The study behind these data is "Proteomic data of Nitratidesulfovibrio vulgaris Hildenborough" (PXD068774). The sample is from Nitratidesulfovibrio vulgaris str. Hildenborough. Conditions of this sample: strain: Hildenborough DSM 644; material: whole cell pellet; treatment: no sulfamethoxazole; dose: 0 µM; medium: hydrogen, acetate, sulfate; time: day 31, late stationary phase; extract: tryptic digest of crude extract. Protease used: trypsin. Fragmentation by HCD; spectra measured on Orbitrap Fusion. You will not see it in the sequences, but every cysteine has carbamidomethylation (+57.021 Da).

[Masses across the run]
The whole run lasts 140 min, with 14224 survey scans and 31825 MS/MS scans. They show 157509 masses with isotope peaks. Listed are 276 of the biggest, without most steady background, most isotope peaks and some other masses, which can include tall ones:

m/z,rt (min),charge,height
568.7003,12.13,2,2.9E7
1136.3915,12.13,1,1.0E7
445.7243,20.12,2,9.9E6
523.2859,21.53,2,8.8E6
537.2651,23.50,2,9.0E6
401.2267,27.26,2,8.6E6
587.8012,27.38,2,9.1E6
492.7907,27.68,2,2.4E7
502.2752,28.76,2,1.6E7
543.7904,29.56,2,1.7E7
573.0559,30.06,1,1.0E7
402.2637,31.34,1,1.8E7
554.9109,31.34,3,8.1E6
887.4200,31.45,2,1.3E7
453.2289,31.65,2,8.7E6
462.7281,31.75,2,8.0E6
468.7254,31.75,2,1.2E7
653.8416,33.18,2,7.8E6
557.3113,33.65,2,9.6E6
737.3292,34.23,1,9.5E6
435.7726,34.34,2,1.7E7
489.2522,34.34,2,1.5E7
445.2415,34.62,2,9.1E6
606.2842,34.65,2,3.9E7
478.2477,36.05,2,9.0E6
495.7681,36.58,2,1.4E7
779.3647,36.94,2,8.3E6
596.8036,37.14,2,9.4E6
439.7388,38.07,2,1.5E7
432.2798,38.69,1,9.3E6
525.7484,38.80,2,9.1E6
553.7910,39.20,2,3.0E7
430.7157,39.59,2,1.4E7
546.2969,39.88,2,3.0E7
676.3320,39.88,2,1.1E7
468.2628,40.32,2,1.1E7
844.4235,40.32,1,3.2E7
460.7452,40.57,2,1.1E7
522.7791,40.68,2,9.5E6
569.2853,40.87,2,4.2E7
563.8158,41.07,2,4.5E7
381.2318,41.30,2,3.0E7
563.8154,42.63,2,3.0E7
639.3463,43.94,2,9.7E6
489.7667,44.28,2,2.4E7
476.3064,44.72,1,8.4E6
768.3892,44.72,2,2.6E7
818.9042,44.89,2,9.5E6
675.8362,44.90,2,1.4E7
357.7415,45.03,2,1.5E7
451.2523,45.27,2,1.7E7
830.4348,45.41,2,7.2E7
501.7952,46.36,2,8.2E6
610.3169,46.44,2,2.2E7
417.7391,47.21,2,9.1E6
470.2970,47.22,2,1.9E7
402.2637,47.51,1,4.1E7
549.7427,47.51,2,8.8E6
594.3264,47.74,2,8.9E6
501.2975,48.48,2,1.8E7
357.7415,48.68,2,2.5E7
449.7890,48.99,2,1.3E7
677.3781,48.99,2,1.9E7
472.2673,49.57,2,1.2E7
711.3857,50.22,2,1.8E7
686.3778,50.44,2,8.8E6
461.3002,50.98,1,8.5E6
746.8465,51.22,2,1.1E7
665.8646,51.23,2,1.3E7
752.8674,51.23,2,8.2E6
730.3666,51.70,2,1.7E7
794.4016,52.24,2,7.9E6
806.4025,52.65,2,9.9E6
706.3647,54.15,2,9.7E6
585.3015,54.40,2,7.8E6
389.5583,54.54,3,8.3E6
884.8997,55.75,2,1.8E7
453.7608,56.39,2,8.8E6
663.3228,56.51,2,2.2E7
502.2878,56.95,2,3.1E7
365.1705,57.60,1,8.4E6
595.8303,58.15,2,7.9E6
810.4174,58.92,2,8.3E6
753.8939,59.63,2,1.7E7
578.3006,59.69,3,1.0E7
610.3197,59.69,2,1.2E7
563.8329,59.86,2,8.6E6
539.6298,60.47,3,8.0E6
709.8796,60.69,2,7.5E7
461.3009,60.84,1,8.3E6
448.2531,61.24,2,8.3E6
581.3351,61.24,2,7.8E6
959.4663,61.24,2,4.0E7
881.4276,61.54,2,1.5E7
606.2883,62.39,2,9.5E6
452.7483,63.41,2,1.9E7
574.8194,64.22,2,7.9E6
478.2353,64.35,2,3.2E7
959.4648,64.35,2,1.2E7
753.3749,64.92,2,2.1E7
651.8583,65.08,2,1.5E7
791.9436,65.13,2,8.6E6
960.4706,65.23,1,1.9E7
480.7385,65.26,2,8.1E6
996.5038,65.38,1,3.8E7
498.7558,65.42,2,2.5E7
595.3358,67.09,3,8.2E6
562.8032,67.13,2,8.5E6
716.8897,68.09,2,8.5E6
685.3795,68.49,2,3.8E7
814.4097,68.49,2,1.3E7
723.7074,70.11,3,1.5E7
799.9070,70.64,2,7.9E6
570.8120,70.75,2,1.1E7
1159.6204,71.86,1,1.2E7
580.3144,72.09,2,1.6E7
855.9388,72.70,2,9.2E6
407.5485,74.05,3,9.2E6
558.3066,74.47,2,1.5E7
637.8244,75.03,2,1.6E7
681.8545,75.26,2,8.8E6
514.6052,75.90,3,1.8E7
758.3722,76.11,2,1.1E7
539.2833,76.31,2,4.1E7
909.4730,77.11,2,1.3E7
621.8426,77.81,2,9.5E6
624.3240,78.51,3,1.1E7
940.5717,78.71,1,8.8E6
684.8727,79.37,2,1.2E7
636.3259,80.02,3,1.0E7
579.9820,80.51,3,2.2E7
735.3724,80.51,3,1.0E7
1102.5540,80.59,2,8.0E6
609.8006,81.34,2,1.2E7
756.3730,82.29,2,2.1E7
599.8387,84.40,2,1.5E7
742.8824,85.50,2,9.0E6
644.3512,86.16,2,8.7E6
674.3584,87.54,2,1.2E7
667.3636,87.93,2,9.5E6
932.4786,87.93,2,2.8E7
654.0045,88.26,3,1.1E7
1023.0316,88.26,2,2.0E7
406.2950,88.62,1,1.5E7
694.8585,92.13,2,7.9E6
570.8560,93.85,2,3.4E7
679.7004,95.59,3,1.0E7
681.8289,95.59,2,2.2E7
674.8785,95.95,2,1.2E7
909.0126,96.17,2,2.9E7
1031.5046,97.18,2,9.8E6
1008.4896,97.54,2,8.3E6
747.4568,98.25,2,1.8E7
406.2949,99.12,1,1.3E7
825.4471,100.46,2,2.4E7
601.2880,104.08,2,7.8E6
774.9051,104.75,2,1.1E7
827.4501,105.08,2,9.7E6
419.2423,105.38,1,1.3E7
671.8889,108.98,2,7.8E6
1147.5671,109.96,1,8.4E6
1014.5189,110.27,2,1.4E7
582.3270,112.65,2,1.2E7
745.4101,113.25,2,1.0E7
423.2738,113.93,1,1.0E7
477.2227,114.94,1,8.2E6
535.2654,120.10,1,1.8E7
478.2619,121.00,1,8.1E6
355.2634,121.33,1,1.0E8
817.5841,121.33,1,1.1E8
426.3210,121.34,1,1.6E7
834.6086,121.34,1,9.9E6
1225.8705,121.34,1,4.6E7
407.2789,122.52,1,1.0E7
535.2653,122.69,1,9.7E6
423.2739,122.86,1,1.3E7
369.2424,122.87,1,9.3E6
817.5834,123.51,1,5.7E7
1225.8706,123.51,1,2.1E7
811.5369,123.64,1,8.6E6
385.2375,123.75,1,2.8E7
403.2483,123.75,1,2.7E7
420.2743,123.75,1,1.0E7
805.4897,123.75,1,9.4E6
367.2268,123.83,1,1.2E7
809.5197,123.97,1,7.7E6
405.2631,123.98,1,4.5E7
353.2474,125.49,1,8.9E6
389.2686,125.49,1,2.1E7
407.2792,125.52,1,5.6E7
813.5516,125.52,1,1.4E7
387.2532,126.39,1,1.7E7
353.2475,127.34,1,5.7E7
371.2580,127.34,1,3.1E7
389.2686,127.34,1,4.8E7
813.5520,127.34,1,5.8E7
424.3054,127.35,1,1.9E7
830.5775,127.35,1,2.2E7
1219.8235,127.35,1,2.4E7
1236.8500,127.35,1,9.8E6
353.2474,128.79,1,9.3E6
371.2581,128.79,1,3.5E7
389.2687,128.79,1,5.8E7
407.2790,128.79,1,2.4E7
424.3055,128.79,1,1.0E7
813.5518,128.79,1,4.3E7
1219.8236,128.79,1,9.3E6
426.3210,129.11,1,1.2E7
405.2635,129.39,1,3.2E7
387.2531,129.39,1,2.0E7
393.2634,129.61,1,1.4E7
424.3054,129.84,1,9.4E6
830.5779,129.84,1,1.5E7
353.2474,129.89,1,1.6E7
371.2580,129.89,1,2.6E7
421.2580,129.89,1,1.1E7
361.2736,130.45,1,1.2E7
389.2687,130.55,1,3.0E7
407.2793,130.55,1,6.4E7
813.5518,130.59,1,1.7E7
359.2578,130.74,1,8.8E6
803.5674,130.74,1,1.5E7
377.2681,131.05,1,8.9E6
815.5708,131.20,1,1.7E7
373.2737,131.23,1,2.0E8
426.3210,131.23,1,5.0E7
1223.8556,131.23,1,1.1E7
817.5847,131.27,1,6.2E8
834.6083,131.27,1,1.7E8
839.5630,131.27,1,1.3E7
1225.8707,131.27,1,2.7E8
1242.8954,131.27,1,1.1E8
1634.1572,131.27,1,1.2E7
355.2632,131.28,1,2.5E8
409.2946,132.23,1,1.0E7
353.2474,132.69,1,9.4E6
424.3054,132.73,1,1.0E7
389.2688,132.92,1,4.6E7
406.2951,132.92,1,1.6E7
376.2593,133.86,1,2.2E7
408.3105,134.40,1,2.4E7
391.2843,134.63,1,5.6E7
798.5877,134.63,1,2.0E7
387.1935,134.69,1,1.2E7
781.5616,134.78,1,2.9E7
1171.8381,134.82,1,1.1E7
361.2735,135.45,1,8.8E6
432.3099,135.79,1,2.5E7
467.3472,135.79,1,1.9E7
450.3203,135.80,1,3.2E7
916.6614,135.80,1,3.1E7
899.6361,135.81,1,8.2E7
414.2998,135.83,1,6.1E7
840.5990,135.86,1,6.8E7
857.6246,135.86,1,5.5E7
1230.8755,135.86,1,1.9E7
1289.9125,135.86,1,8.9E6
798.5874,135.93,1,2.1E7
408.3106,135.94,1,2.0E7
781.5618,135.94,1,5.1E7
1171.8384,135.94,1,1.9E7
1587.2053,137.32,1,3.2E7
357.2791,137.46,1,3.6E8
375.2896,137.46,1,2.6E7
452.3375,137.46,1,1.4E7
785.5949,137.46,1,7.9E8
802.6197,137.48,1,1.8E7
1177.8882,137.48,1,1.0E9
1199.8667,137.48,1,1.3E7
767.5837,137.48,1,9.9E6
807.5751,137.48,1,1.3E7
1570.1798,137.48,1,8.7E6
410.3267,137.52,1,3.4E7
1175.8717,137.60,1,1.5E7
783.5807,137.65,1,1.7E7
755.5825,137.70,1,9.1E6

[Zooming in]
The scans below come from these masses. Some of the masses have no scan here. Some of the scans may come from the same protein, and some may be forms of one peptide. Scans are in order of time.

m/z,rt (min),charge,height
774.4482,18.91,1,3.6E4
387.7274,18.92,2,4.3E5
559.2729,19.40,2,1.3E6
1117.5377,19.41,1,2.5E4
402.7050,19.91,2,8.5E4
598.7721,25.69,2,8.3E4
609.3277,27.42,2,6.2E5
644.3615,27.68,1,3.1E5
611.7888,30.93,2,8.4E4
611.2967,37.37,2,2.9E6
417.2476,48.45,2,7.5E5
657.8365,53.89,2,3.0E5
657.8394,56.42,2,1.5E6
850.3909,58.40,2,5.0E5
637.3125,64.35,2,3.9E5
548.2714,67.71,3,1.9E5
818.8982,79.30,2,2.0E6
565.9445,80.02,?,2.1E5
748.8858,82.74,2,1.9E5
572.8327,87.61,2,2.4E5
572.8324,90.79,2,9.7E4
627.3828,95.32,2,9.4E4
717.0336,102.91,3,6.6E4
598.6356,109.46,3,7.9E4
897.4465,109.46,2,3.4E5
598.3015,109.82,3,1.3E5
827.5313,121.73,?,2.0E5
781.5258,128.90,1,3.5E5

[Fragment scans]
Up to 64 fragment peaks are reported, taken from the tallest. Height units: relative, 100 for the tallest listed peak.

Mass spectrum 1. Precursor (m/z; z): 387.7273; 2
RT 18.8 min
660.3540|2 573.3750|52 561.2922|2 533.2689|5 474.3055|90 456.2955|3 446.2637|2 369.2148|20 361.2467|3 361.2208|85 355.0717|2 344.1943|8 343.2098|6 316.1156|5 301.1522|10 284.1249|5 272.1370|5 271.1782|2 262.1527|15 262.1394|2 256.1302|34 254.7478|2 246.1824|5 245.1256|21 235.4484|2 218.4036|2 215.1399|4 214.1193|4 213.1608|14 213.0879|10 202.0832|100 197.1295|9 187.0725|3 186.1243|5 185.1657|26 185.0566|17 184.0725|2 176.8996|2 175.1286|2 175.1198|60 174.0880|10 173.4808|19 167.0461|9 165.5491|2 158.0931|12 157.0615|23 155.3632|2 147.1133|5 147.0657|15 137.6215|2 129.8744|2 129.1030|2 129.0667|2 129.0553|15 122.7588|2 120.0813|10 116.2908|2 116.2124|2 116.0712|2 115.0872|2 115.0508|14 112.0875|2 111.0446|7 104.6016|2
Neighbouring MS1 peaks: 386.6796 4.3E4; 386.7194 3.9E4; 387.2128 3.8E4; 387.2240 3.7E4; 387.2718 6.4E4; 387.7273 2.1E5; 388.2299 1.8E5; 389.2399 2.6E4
Putative IDs:
  SNVIVSR | 0.99
Protein: Small ribosomal subunit protein bS1 (rpsA, Q726F8)
Peak identities: 112.0875 imm. R-17, 158.0931 y1-17, 174.0880 a2, 175.1198 y1, 184.0725 b2-18, 185.0566 b2-17, 185.1657 internal VI-28, 186.1243 internal NV-28, 202.0832 b2, 213.1608 internal VI, 214.1193 internal NV, 245.1256 y2-17, 262.1527 y2, 284.1249 b3-17, 301.1522 b3, 343.2098 y3-18, 344.1943 y3-17, 361.2208 y3, 456.2955 y4-18, 474.3055 y4, 573.3750 y5

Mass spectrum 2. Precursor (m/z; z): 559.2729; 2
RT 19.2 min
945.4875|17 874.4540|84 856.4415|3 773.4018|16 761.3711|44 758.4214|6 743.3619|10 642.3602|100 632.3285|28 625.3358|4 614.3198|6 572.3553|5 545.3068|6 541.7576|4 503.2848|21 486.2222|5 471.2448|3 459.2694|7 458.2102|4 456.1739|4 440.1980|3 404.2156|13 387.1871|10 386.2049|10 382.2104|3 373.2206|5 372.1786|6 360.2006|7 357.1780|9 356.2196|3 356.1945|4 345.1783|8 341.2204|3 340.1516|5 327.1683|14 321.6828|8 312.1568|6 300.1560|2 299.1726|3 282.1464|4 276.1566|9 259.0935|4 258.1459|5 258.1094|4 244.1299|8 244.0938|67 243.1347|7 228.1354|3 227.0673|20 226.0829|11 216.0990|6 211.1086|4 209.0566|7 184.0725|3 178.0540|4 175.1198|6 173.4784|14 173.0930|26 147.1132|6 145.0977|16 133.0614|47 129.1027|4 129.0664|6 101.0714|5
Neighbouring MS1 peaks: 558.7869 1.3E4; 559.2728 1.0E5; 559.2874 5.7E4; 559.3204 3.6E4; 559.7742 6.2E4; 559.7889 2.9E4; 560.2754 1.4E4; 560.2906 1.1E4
Putative IDs:
  DQLEEVQEK | 0.99
Protein: Small ribosomal subunit protein bS1 (rpsA, Q726F8)
Peak identities: 101.0714 imm. Q, 129.1027 y1-18, 147.1132 y1, 216.0990 a2, 226.0829 b2-18, 227.0673 b2-17, 228.1354 internal VQ, 243.1347 internal LE, 244.0938 b2, 258.1094 internal QE, 258.1459 y2-18, 259.0935 internal EE, 276.1566 y2, 340.1516 b3-17, 357.1780 b3, 372.1786 internal LEE, 386.2049 y3-18, 387.1871 y3-17, 404.2156 y3, 471.2448 internal LEEV, 486.2222 b4, 503.2848 y4, 614.3198 y5-18, 632.3285 y5, 743.3619 y6-18, 761.3711 y6, 856.4415 y7-18, 874.4540 y7

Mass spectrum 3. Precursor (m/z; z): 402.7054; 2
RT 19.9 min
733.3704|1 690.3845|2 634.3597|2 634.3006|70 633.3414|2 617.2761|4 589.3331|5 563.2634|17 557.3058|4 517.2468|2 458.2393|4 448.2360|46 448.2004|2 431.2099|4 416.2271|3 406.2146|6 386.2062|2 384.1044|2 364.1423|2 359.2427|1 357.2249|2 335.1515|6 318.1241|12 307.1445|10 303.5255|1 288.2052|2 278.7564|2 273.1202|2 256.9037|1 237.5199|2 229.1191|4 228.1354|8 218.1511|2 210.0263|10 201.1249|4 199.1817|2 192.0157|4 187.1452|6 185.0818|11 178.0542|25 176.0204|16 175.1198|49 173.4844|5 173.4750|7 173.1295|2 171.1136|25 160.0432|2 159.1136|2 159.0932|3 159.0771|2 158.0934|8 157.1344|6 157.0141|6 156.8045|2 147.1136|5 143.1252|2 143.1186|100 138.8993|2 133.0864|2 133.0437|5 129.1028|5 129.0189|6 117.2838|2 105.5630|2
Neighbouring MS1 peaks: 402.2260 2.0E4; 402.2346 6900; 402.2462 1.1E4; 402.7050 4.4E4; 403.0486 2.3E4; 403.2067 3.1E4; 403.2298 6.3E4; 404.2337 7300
Putative IDs:
  AVADLCR | 0.99
Protein: Acetylornithine aminotransferase (argD, Q729K3)
Peak identities: 133.0437 imm. C(cam), 143.1186 a2, 158.0934 y1-17, 171.1136 b2, 175.1198 y1, 201.1249 internal DL-28, 229.1191 internal DL, 318.1241 y2-17, 335.1515 y2, 431.2099 y3-17, 448.2360 y3, 563.2634 y4, 617.2761 y5-17, 634.3006 y5, 733.3704 y6

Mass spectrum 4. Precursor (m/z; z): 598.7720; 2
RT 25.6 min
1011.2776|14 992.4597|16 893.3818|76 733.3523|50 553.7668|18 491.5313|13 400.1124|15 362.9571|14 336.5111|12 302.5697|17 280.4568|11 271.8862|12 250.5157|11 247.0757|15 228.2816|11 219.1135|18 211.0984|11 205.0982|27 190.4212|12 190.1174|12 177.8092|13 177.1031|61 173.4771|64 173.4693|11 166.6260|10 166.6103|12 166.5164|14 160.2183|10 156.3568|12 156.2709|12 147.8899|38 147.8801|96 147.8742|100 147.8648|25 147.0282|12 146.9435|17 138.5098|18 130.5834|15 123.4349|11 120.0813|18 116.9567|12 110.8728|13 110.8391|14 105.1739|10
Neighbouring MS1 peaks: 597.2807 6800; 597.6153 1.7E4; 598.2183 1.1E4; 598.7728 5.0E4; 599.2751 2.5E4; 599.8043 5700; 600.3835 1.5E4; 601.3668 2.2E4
Putative IDs:
  GFVCNNTQEK | 0.90
Protein: Acetylornithine aminotransferase (argD, Q729K3)
Peak identities: 120.0813 imm. F, 177.1031 a2, 205.0982 b2, 733.3523 y6, 893.3818 y7, 992.4597 y8

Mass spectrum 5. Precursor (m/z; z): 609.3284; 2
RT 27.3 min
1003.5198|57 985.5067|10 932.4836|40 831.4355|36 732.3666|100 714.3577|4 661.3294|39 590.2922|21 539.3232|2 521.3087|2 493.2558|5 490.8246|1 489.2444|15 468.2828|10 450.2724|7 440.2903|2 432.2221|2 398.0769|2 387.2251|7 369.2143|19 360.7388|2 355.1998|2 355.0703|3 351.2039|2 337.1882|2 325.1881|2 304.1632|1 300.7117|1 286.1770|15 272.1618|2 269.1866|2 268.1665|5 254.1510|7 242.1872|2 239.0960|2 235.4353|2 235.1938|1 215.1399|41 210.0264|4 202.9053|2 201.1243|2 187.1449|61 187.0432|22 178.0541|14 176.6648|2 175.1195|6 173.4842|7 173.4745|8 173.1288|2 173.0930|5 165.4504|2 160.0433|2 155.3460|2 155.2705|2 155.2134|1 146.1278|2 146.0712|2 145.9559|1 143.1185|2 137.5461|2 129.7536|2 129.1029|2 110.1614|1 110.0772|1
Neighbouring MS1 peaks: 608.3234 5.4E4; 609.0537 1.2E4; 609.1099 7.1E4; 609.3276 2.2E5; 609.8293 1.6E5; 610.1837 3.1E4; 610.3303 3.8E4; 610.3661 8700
Putative IDs:
  TLATVAATGQER | 0.99
Protein: Acetylornithine aminotransferase (argD, Q729K3)
Peak identities: 173.0930 internal AT, 173.1288 internal TV-28, 175.1195 y1, 187.1449 a2, 201.1243 internal TV, 215.1399 b2, 254.1510 internal ATV-18, 268.1665 b3-18, 272.1618 internal ATV, 286.1770 b3, 304.1632 y2, 369.2143 b4-18, 387.2251 b4, 432.2221 y3, 468.2828 b5-18, 489.2444 y4, 493.2558 y10-18^2+, 539.3232 b6-18, 590.2922 y5, 661.3294 y6, 714.3577 y7-18, 732.3666 y7, 831.4355 y8, 932.4836 y9, 985.5067 y10-18, 1003.5198 y10

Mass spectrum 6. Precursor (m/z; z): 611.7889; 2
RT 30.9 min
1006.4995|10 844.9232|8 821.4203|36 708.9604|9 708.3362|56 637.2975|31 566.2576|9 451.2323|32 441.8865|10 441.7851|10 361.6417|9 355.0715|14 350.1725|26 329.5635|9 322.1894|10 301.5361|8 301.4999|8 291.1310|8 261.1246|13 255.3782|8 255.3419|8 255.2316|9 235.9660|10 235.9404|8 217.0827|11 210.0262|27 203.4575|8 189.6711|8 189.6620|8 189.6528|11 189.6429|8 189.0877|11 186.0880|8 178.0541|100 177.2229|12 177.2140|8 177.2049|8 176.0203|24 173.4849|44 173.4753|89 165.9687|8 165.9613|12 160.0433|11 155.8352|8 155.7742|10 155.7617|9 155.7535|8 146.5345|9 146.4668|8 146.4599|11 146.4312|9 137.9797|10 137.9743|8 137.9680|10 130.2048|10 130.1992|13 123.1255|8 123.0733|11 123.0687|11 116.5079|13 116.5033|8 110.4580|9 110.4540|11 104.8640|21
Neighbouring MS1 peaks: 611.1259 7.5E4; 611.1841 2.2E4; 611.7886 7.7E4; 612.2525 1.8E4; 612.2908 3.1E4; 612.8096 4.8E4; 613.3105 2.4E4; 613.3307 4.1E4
Putative IDs:
  SEGQIAAN[+0.9840]EFR | 0.99
Protein: Small ribosomal subunit protein bS1 (rpsA, Q726F8)
Peak identities: 189.0877 a2, 217.0827 b2, 322.1894 y2, 451.2323 y3, 566.2576 y4, 637.2975 y5, 708.3362 y6, 821.4203 y7, 1006.4995 y9

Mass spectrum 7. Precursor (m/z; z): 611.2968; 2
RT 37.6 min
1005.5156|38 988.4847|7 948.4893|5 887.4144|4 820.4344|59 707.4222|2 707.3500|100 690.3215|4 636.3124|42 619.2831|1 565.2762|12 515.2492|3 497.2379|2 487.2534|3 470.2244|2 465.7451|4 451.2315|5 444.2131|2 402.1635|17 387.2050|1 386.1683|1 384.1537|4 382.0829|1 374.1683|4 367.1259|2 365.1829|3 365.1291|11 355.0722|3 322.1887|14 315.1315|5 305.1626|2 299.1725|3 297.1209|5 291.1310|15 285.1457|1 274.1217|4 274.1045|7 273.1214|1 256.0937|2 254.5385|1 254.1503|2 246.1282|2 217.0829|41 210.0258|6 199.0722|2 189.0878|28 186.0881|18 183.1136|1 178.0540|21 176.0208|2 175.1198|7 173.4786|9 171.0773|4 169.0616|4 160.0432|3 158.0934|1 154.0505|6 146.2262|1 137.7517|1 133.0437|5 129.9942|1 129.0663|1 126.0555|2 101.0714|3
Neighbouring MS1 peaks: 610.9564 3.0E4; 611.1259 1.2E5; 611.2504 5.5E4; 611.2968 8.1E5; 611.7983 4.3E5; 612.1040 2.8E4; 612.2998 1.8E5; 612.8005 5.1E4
Relative to scan 6, this peptide measures about 0.98 Da lighter. Recurring here: that scan's b2, y2 and y3. Moved by the same mass: that scan's y4 to 565.2762, y5 to 636.3124, y6 to 707.3500, y7 to 820.4344, y9 to 1005.5156.
Putative IDs:
  SEGQIAANEFR | 0.99
Protein: Small ribosomal subunit protein bS1 (rpsA, Q726F8)
Peak identities: 101.0714 imm. Q, 158.0934 y1-17, 175.1198 y1, 186.0881 internal GQ, 189.0878 a2, 199.0722 b2-18, 217.0829 b2, 256.0937 b3-18, 274.1045 b3, 297.1209 internal EGQ-18, 299.1725 internal GQI, 305.1626 y2-17, 315.1315 internal EGQ, 322.1887 y2, 374.1683 a4, 384.1537 b4-18, 386.1683 internal AANE, 402.1635 b4, 451.2315 y3, 465.7451 y8-18^2+, 487.2534 a5, 497.2379 b5-18, 515.2492 b5, 565.2762 y4, 619.2831 y5-17, 636.3124 y5, 690.3215 y6-17, 707.3500 y6, 820.4344 y7, 948.4893 y8, 988.4847 y9-17, 1005.5156 y9

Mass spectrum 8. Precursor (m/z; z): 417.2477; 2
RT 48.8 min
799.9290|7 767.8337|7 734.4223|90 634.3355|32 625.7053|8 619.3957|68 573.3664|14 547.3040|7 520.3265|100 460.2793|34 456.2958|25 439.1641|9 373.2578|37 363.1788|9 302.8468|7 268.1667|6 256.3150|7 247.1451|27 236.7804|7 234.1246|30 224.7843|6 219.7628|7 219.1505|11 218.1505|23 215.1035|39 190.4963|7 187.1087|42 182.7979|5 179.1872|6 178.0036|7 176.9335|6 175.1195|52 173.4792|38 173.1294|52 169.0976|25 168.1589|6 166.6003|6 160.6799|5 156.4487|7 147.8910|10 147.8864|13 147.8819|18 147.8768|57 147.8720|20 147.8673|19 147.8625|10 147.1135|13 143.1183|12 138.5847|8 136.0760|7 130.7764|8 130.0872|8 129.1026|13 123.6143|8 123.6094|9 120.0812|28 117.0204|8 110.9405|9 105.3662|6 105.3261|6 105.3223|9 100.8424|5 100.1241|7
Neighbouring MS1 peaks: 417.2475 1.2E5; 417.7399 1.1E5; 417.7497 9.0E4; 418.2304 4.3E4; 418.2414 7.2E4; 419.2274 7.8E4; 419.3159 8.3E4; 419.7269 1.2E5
Putative IDs:
  VDVFVVR | 0.95
Protein: Small ribosomal subunit protein bS1 (rpsA, Q726F8)
Peak identities: 120.0812 imm. F, 175.1195 y1, 187.1087 a2, 215.1035 b2, 373.2578 y3, 520.3265 y4, 619.3957 y5, 734.4223 y6

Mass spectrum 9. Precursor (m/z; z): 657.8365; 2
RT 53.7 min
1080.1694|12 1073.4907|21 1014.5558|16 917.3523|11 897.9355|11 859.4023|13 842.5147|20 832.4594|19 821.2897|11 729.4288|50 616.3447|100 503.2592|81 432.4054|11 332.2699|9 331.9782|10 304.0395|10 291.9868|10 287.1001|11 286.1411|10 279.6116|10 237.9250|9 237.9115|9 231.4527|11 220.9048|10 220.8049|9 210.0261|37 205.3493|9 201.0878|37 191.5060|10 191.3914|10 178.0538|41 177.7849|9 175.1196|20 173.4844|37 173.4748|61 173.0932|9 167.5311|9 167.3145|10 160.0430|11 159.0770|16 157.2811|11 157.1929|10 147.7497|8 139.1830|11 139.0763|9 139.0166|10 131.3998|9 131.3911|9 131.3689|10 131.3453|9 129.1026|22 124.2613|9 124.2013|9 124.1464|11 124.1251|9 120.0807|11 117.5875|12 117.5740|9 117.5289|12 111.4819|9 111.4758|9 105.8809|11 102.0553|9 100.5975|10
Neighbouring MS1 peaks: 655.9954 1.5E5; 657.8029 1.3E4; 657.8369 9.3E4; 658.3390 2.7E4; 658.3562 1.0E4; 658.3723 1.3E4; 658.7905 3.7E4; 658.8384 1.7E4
Putative IDs:
  DANGDLIIGVGDR | 0.99
Protein: Small ribosomal subunit protein bS1 (rpsA, Q726F8)
Peak identities: 159.0770 a2, 175.1196 y1, 286.1411 internal GDL, 287.1001 internal NGD, 503.2592 y5, 616.3447 y6, 729.4288 y7, 842.5147 y8, 1014.5558 y10

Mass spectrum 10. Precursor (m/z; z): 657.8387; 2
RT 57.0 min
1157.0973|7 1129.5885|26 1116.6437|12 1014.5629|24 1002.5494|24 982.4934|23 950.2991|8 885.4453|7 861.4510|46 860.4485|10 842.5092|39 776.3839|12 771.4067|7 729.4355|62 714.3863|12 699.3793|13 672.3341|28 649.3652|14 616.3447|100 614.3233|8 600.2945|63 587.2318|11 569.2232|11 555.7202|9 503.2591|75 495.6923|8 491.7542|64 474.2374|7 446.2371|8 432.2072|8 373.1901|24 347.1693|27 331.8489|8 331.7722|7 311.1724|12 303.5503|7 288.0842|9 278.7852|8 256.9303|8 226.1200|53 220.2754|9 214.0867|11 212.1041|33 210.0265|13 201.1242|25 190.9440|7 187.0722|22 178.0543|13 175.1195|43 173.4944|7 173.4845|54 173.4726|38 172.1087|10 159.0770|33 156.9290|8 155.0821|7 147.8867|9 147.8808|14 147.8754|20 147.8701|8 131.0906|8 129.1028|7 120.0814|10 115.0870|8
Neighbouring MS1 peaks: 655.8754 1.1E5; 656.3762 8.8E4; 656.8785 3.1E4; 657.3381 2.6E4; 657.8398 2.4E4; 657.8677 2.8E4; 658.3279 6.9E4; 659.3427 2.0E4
The same precursor as scan 9, but 3 min later. The peaks in common include scan 9's y1, y5, y6, y7, y8 and y10.
Putative IDs:
  DANGDLIIGVGDR | 0.99
Protein: Small ribosomal subunit protein bS1 (rpsA, Q726F8)
Peak identities: 159.0770 a2, 175.1195 y1, 187.0722 b2, 347.1693 y3, 446.2371 y4, 503.2591 y5, 569.2232 b6-17, 616.3447 y6, 729.4355 y7, 842.5092 y8, 1014.5629 y10

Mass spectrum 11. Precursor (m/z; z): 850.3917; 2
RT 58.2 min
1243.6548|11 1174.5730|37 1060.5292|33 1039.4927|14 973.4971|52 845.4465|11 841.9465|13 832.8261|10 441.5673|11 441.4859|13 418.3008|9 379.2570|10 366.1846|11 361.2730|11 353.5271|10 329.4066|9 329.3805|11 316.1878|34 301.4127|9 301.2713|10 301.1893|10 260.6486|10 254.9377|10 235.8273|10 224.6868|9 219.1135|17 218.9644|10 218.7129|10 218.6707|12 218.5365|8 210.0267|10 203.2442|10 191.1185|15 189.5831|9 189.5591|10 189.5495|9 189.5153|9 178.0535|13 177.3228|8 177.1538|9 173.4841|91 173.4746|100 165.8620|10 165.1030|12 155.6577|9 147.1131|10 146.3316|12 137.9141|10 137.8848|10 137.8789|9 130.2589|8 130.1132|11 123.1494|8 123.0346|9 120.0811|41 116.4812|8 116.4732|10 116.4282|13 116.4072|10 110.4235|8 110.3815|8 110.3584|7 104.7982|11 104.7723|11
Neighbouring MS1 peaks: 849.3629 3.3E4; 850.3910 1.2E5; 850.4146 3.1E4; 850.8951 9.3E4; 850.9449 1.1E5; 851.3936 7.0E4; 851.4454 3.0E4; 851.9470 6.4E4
Putative IDs:
  AFFCNSGAEANEAAIK | 0.90
Protein: Acetylornithine aminotransferase (argD, Q729K3)
Peak identities: 120.0811 imm. F, 147.1131 y1, 191.1185 a2, 219.1135 b2, 366.1846 b3, 845.4465 y8, 973.4971 y10, 1060.5292 y11, 1174.5730 y12

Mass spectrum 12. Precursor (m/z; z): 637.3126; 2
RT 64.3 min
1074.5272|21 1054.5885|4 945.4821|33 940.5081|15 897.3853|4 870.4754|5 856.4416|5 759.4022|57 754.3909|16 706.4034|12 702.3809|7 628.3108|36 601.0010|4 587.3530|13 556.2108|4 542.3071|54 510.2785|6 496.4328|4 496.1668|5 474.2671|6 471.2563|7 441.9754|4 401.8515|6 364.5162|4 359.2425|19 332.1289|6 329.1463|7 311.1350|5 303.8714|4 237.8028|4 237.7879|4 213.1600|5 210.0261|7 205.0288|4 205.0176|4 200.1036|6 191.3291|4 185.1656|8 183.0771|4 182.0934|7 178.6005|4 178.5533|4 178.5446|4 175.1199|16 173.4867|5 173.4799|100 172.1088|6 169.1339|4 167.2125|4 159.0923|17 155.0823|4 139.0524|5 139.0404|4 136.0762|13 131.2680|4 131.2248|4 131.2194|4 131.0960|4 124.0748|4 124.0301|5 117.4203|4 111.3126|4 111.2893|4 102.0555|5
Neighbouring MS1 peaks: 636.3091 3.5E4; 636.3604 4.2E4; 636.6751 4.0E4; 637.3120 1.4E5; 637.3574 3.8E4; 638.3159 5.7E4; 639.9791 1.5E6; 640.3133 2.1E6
Putative IDs:
  QAEWGDIDALR | 0.99
Protein: Acetylornithine aminotransferase (argD, Q729K3)
Peak identities: 102.0555 imm. E, 159.0923 imm. W, 172.1088 a2, 175.1199 y1, 182.0934 b2-18, 183.0771 b2-17, 200.1036 b2, 311.1350 b3-18, 329.1463 b3, 359.2425 y3, 474.2671 y4, 587.3530 y5, 628.3108 prec-18^2+, 702.3809 y6, 759.4022 y7, 897.3853 b8-18, 945.4821 y8, 1074.5272 y9
Probable second peptide in the scan: RPQQPVYAITPDPAAQR/3 at m/z 636.68, with 510.2785 b4, 542.3071 y5, 706.4034 b6, 754.3909 y7, 940.5081 b8

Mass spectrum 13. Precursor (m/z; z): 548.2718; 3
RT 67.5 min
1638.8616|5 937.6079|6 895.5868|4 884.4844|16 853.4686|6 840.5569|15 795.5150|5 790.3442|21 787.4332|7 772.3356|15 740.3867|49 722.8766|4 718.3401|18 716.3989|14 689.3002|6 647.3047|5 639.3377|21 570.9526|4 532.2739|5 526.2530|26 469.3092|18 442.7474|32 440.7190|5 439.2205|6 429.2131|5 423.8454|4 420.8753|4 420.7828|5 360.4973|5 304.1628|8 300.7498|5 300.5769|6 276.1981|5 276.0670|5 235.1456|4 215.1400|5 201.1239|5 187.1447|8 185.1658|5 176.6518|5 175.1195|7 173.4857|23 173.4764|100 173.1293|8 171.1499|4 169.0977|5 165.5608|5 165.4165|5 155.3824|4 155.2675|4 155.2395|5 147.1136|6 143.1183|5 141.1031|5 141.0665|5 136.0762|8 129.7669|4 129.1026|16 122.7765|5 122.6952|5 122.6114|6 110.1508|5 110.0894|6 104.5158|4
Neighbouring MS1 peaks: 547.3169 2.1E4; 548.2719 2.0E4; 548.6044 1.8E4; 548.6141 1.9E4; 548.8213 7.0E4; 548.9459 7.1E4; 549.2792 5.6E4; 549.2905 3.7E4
Putative IDs:
  KNEMEGTITLSYEK | 0.99
Protein: Small ribosomal subunit protein bS1 (rpsA, Q726F8)
Peak identities: 129.1026 y1-18, 136.0762 imm. Y, 147.1136 y1, 439.2205 y3, 526.2530 y4, 639.3377 y5, 689.3002 b6, 740.3867 y6, 772.3356 b7-18, 790.3442 b7, 853.4686 y7

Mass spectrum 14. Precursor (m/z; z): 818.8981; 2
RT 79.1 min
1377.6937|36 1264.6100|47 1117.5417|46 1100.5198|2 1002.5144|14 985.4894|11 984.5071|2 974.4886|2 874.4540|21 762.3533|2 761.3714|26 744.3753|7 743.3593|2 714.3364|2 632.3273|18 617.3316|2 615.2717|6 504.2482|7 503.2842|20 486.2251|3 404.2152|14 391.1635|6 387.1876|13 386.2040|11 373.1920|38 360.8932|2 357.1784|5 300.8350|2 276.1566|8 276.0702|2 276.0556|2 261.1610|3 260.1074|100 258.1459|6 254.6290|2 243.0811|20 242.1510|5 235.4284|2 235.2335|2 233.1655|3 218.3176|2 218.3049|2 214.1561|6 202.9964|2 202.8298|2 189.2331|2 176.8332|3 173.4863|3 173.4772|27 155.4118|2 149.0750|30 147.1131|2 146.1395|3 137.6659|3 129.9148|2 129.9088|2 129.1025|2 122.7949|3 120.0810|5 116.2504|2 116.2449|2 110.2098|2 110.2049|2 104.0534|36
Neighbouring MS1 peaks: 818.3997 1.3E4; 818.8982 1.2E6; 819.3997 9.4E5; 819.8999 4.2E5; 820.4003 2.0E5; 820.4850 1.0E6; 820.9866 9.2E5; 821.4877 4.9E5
Compared with scan 2, the neutral mass is about 519.25 Da heavier. Recurring here: that scan's y1, y2, y3, y4, y5, y6 and y7.
Putative IDs:
  MQLFDQLEEVQEK | 0.99
Protein: Small ribosomal subunit protein bS1 (rpsA, Q726F8)
Peak identities: 104.0534 imm. M, 120.0810 imm. F, 129.1025 y1-18, 147.1131 y1, 214.1561 internal QL-28, 233.1655 internal LF-28, 242.1510 internal QL, 243.0811 b2-17, 258.1459 y2-18, 260.1074 b2, 261.1610 internal LF, 276.1566 y2, 357.1784 internal DQL, 373.1920 b3, 386.2040 y3-18, 387.1876 y3-17, 391.1635 internal FDQ, 404.2152 y3, 486.2251 internal DQLE, 503.2842 y4, 504.2482 internal QLFD, 632.3273 y5, 743.3593 y6-18, 744.3753 y12-18^2+, 761.3714 y6, 874.4540 y7, 984.5071 y8-18, 985.4894 y8-17, 1002.5144 y8, 1100.5198 y9-17, 1117.5417 y9, 1264.6100 y10, 1377.6937 y11

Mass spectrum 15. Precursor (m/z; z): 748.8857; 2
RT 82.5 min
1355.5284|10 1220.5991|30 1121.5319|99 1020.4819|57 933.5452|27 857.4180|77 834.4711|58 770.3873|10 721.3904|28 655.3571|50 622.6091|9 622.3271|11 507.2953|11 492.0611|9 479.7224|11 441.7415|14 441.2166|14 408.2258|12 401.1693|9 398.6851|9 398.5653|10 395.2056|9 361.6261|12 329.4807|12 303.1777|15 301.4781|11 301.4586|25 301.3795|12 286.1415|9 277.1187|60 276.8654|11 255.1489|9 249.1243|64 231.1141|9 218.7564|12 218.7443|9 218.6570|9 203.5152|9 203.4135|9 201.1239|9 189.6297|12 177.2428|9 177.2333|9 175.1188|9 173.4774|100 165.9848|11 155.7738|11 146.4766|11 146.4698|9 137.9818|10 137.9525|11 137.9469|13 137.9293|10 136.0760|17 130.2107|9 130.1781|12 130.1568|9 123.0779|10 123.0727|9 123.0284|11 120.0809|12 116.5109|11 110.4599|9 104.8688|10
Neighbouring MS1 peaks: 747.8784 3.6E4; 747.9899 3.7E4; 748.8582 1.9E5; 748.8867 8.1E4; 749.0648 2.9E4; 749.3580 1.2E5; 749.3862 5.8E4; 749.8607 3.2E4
Putative IDs:
  LGDDYVLVDVNFK | 0.99
Protein: Small ribosomal subunit protein bS1 (rpsA, Q726F8)
Peak identities: 120.0809 imm. F, 136.0760 imm. Y, 286.1415 b3, 401.1693 b4, 408.2258 y3, 507.2953 y4, 622.3271 y5, 721.3904 y6, 834.4711 y7, 933.5452 y8
Probable second peptide in the scan: EFVTYSDFIYGR/2 at m/z 748.86, with 175.1188 y1, 277.1187 b2, 395.2056 y3, 655.3571 y5, 770.3873 y6, 857.4180 y7, 1020.4819 y8, 1121.5319 y9, 1220.5991 y10

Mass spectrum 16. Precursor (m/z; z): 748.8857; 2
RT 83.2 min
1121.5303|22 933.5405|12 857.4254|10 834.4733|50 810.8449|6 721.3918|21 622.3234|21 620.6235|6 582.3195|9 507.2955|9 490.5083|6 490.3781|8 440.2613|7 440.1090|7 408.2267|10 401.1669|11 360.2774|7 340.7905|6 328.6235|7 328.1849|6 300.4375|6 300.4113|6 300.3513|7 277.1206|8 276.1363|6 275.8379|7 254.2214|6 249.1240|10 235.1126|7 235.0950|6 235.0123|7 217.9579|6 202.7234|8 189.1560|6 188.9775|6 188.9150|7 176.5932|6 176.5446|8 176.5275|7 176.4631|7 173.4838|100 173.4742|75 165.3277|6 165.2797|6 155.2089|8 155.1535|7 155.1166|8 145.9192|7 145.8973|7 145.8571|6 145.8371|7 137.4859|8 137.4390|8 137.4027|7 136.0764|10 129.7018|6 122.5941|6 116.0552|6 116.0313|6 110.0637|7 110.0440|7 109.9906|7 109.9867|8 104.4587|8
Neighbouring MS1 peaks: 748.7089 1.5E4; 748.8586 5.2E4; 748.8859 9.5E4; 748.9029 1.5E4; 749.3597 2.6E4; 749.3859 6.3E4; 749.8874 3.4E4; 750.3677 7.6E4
The same precursor as scan 15. The peaks in common include that scan's b4, y3, y4, y5, y6, y7 and y8.
Putative IDs:
  LGDDYVLVDVNFK | 0.99
Protein: Small ribosomal subunit protein bS1 (rpsA, Q726F8)
Peak identities: 136.0764 imm. Y, 401.1669 b4, 408.2267 y3, 507.2955 y4, 622.3234 y5, 721.3918 y6, 834.4733 y7, 933.5405 y8

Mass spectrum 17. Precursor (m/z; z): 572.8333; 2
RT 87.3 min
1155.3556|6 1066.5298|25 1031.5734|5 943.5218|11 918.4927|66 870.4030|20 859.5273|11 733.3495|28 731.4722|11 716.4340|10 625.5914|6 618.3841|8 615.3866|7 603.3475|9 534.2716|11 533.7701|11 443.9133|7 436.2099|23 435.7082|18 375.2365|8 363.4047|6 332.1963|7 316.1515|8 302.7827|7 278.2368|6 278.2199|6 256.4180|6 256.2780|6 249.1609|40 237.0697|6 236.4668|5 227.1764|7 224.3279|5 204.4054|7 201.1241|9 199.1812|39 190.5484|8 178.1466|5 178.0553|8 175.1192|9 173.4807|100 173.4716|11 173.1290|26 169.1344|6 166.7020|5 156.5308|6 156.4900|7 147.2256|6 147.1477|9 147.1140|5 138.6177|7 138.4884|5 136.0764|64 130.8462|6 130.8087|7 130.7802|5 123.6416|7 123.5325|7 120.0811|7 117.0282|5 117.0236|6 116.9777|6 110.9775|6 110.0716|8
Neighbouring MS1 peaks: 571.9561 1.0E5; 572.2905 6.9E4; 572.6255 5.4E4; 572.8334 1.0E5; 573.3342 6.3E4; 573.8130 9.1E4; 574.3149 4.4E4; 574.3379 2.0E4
Putative IDs:
  LLSDILDLSR | 0.50
  ILSDILDLSR | 0.50
These differ only by I and L, which have the same mass.
Protein: histidine kinase (DVU_3269, Q726A4)
Peak identities, taking the likeliest candidate: 175.1192 y1, 199.1812 a2, 227.1764 b2, 375.2365 y3, 603.3475 y5, 716.4340 y6, 918.4927 y8, 1031.5734 y9

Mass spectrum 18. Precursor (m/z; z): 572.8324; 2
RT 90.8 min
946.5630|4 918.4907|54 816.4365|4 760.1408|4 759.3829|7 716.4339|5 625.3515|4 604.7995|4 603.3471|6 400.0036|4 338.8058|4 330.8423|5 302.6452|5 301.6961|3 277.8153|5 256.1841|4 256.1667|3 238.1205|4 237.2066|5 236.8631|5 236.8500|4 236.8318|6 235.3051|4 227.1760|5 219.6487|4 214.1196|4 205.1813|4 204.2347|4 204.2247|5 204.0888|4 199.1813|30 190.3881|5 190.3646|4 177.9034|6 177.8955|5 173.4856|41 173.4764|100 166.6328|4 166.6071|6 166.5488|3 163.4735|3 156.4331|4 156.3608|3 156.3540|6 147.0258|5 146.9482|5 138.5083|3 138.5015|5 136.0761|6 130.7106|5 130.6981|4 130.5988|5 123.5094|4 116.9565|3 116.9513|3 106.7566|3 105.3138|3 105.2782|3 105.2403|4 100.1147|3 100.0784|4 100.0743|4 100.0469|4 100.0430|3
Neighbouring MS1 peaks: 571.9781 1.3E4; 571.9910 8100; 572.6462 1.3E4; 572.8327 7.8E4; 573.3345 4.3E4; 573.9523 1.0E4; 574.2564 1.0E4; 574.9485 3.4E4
Putative IDs:
  LLSDILDLSR | 0.45
  ILSDILDLSR | 0.45
These differ only by I and L, which have the same mass.
Protein: histidine kinase (DVU_3269, Q726A4)
Peak identities, taking the likeliest candidate: 199.1813 a2, 227.1760 b2, 603.3471 y5, 716.4339 y6, 918.4907 y8

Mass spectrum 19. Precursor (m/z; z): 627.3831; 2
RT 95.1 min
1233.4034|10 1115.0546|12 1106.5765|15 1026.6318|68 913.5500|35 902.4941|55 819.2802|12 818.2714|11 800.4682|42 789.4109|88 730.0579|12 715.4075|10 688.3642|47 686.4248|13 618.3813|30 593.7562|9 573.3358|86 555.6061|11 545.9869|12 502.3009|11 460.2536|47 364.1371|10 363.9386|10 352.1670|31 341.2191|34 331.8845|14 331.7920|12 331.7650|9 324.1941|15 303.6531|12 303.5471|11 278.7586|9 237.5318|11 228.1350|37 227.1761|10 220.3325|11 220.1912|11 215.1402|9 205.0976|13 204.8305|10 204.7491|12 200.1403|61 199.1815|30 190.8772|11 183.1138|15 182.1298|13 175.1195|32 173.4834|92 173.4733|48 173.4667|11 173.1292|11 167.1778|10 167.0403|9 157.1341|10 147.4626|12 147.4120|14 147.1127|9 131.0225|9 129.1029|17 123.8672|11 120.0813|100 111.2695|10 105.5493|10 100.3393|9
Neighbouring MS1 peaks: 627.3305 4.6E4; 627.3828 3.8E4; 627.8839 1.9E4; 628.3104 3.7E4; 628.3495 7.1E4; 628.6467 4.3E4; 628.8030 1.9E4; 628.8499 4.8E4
Putative IDs:
  QVLLNLLGNAAK | 0.99
Protein: histidine kinase (DVU_3269, Q726A4)
Peak identities: 129.1029 y1-18, 147.1127 y1, 200.1403 a2, 228.1350 b2, 324.1941 b3-17, 341.2191 b3, 460.2536 y5, 573.3358 y6, 618.3813 prec-18^2+, 686.4248 y7, 800.4682 y8, 913.5500 y9, 1026.6318 y10

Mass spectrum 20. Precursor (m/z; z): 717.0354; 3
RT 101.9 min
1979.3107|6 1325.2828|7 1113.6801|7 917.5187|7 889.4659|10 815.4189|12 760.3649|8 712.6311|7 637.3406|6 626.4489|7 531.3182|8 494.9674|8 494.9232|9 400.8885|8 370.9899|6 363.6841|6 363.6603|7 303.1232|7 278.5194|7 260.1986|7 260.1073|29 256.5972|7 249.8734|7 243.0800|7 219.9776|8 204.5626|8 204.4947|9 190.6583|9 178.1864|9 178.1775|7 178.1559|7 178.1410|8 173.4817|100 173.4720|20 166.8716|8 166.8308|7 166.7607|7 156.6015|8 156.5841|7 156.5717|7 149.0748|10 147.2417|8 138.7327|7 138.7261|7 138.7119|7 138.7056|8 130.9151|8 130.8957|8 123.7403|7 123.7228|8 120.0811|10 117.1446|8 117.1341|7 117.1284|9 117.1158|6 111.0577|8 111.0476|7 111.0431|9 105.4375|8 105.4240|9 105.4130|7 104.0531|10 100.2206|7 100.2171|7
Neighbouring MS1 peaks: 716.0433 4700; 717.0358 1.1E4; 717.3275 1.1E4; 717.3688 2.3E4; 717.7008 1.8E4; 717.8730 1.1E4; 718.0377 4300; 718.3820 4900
Putative IDs:
  MQLFDQLEEVQEKN[+0.9840]GVIK | 0.55
Protein: Small ribosomal subunit protein bS1 (rpsA, Q726F8), if the peptide is right
Peak identities: 104.0531 imm. M, 120.0811 imm. F, 243.0800 b2-17, 260.1073 b2, 260.1986 y2, 531.3182 y5, 637.3406 y11^2+, 815.4189 y14^2+

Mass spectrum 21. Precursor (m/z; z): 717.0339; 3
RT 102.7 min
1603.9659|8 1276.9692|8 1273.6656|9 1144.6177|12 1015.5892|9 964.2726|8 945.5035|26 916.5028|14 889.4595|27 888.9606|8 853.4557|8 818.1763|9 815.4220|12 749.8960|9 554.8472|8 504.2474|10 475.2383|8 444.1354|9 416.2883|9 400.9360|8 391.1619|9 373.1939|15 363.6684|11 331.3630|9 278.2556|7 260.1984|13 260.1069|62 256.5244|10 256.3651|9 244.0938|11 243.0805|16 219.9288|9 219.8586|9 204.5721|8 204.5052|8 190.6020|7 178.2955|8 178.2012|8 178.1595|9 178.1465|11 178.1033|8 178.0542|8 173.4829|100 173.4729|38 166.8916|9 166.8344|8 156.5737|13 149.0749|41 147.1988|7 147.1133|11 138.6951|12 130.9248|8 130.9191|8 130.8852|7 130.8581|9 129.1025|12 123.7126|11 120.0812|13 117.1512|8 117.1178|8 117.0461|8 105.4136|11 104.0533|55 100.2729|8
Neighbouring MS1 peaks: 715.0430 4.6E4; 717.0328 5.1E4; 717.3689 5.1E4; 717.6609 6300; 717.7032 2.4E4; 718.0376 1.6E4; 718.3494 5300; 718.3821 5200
Against scan 14, the neutral mass is about 512.30 Da heavier. Shared peaks include scan 14's b2, b3 and y1. Moved by the same mass: scan 14's y3 to 916.5028 (y8 here), y4 to 1015.5892 (y9 here), y5 to 1144.6177 (y10 here), y6 to 1273.6656 (y11 here).
Putative IDs:
  MQLFDQLEEVQEKN[+0.9840]GVIK | 0.95
Protein: Small ribosomal subunit protein bS1 (rpsA, Q726F8)
Peak identities: 104.0533 imm. M, 120.0812 imm. F, 129.1025 y1-18, 147.1133 y1, 243.0805 b2-17, 260.1069 b2, 260.1984 y2, 373.1939 b3, 391.1619 internal FDQ, 416.2883 y4, 504.2474 internal QLFD, 815.4220 y14^2+, 888.9606 y15^2+, 916.5028 y8, 945.5035 y16^2+, 1015.5892 y9, 1144.6177 y10, 1273.6656 y11

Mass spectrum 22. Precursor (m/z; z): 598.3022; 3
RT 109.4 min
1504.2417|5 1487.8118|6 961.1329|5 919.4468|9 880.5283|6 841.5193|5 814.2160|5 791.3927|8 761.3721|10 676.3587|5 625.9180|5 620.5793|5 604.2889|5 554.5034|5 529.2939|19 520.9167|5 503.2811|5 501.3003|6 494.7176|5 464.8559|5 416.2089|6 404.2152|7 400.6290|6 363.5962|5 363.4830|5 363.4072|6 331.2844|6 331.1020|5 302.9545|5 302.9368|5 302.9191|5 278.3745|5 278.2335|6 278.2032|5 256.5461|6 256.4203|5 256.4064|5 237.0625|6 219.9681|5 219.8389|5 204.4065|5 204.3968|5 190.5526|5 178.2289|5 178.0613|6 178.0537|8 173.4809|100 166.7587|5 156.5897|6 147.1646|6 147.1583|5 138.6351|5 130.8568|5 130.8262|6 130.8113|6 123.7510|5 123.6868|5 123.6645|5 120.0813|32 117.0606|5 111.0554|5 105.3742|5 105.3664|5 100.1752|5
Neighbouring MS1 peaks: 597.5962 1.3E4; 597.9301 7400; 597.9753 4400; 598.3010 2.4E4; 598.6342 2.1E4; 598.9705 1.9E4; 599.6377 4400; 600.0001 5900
Compared with scan 14, the neutral mass is about 156.10 Da heavier. Shared peaks include scan 14's y3, y4 and y6. Shifted by that mass: scan 14's b2 to 416.2089 (b3 here), b3 to 529.2939 (b4 here).
Putative IDs:
  RMQLFDQLEEVQEK | 0.99
Protein: Small ribosomal subunit protein bS1 (rpsA, Q726F8)
Peak identities: 120.0813 imm. F, 404.2152 y3, 416.2089 b3, 501.3003 a4, 503.2811 y4, 529.2939 b4, 676.3587 b5, 761.3721 y6, 791.3927 b6, 919.4468 b7

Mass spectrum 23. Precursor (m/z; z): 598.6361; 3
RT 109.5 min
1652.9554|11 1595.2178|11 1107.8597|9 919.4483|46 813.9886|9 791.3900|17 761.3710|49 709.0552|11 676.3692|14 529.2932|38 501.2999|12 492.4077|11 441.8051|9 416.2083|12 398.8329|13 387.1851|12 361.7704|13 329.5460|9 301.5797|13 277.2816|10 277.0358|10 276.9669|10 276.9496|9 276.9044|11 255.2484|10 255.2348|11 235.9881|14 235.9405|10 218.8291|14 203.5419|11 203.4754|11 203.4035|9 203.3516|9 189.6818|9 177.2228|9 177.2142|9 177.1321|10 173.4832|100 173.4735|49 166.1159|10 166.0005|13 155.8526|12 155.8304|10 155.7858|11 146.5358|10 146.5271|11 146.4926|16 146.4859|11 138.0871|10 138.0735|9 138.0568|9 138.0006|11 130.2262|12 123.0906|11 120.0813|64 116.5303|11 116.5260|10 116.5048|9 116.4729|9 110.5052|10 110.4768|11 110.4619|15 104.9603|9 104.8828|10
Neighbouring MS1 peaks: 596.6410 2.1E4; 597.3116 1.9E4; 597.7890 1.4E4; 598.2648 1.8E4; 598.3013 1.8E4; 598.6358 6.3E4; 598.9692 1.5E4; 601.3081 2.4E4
Putative IDs:
  RMQLFDQLEEVQEK selected as M+1 | 0.85
Protein: Small ribosomal subunit protein bS1 (rpsA, Q726F8)
Peak identities: 120.0813 imm. F, 387.1851 y3-17, 416.2083 b3, 501.2999 a4, 529.2932 b4, 676.3692 b5, 761.3710 y6, 791.3900 b6, 919.4483 b7

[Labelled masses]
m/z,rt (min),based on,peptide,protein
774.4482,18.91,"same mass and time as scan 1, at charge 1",SNVIVSR,rpsA
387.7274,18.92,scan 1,SNVIVSR,rpsA
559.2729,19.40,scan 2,DQLEEVQEK,rpsA
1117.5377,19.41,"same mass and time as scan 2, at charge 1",DQLEEVQEK,rpsA
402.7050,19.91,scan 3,AVADLCR,argD
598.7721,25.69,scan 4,GFVCNNTQEK,argD
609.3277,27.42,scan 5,TLATVAATGQER,argD
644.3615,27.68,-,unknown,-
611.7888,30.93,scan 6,SEGQIAAN[+0.9840]EFR,rpsA
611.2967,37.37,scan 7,SEGQIAANEFR,rpsA
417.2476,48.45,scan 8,VDVFVVR,rpsA
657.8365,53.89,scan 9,DANGDLIIGVGDR,rpsA
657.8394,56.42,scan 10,DANGDLIIGVGDR,rpsA
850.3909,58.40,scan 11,AFFCNSGAEANEAAIK,argD
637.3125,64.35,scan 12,QAEWGDIDALR,argD
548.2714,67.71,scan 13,KNEMEGTITLSYEK,rpsA
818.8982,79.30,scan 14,MQLFDQLEEVQEK,rpsA
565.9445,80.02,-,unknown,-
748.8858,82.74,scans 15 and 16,LGDDYVLVDVNFK,rpsA
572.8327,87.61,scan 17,LLSDILDLSR (I or L uncertain),histidine kinase (Q726A4)
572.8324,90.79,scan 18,LLSDILDLSR (I or L uncertain),histidine kinase (Q726A4)
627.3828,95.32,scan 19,QVLLNLLGNAAK,histidine kinase (Q726A4)
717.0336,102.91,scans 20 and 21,MQLFDQLEEVQEKN[+0.9840]GVIK,rpsA
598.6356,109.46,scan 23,RMQLFDQLEEVQEK selected as M+1,rpsA
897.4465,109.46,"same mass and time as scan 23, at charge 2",RMQLFDQLEEVQEK selected as M+1,rpsA
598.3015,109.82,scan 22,RMQLFDQLEEVQEK,rpsA
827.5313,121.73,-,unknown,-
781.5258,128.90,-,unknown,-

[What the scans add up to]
- Scans 1, 2, 6, 7, 8, 9, 10, 13, 14, 15, 16, 21, 22 and 23: 10 peptides of Small ribosomal subunit protein bS1 (rpsA, Q726F8). These scans cover residues 47-104, 107-125 and 180-186 of its 577 residues. Scan 20 may belong here too.
- Scans 3, 4, 5, 11 and 12: 5 peptides of Acetylornithine aminotransferase (argD, Q729K3). These scans cover residues 101-116, 144-155, 169-179, 210-216 and 361-370 of its 399 residues.
- Scans 17, 18 and 19: 2 peptides of histidine kinase (DVU_3269, Q726A4). These scans cover residues 488-497 and 555-566 of its 839 residues.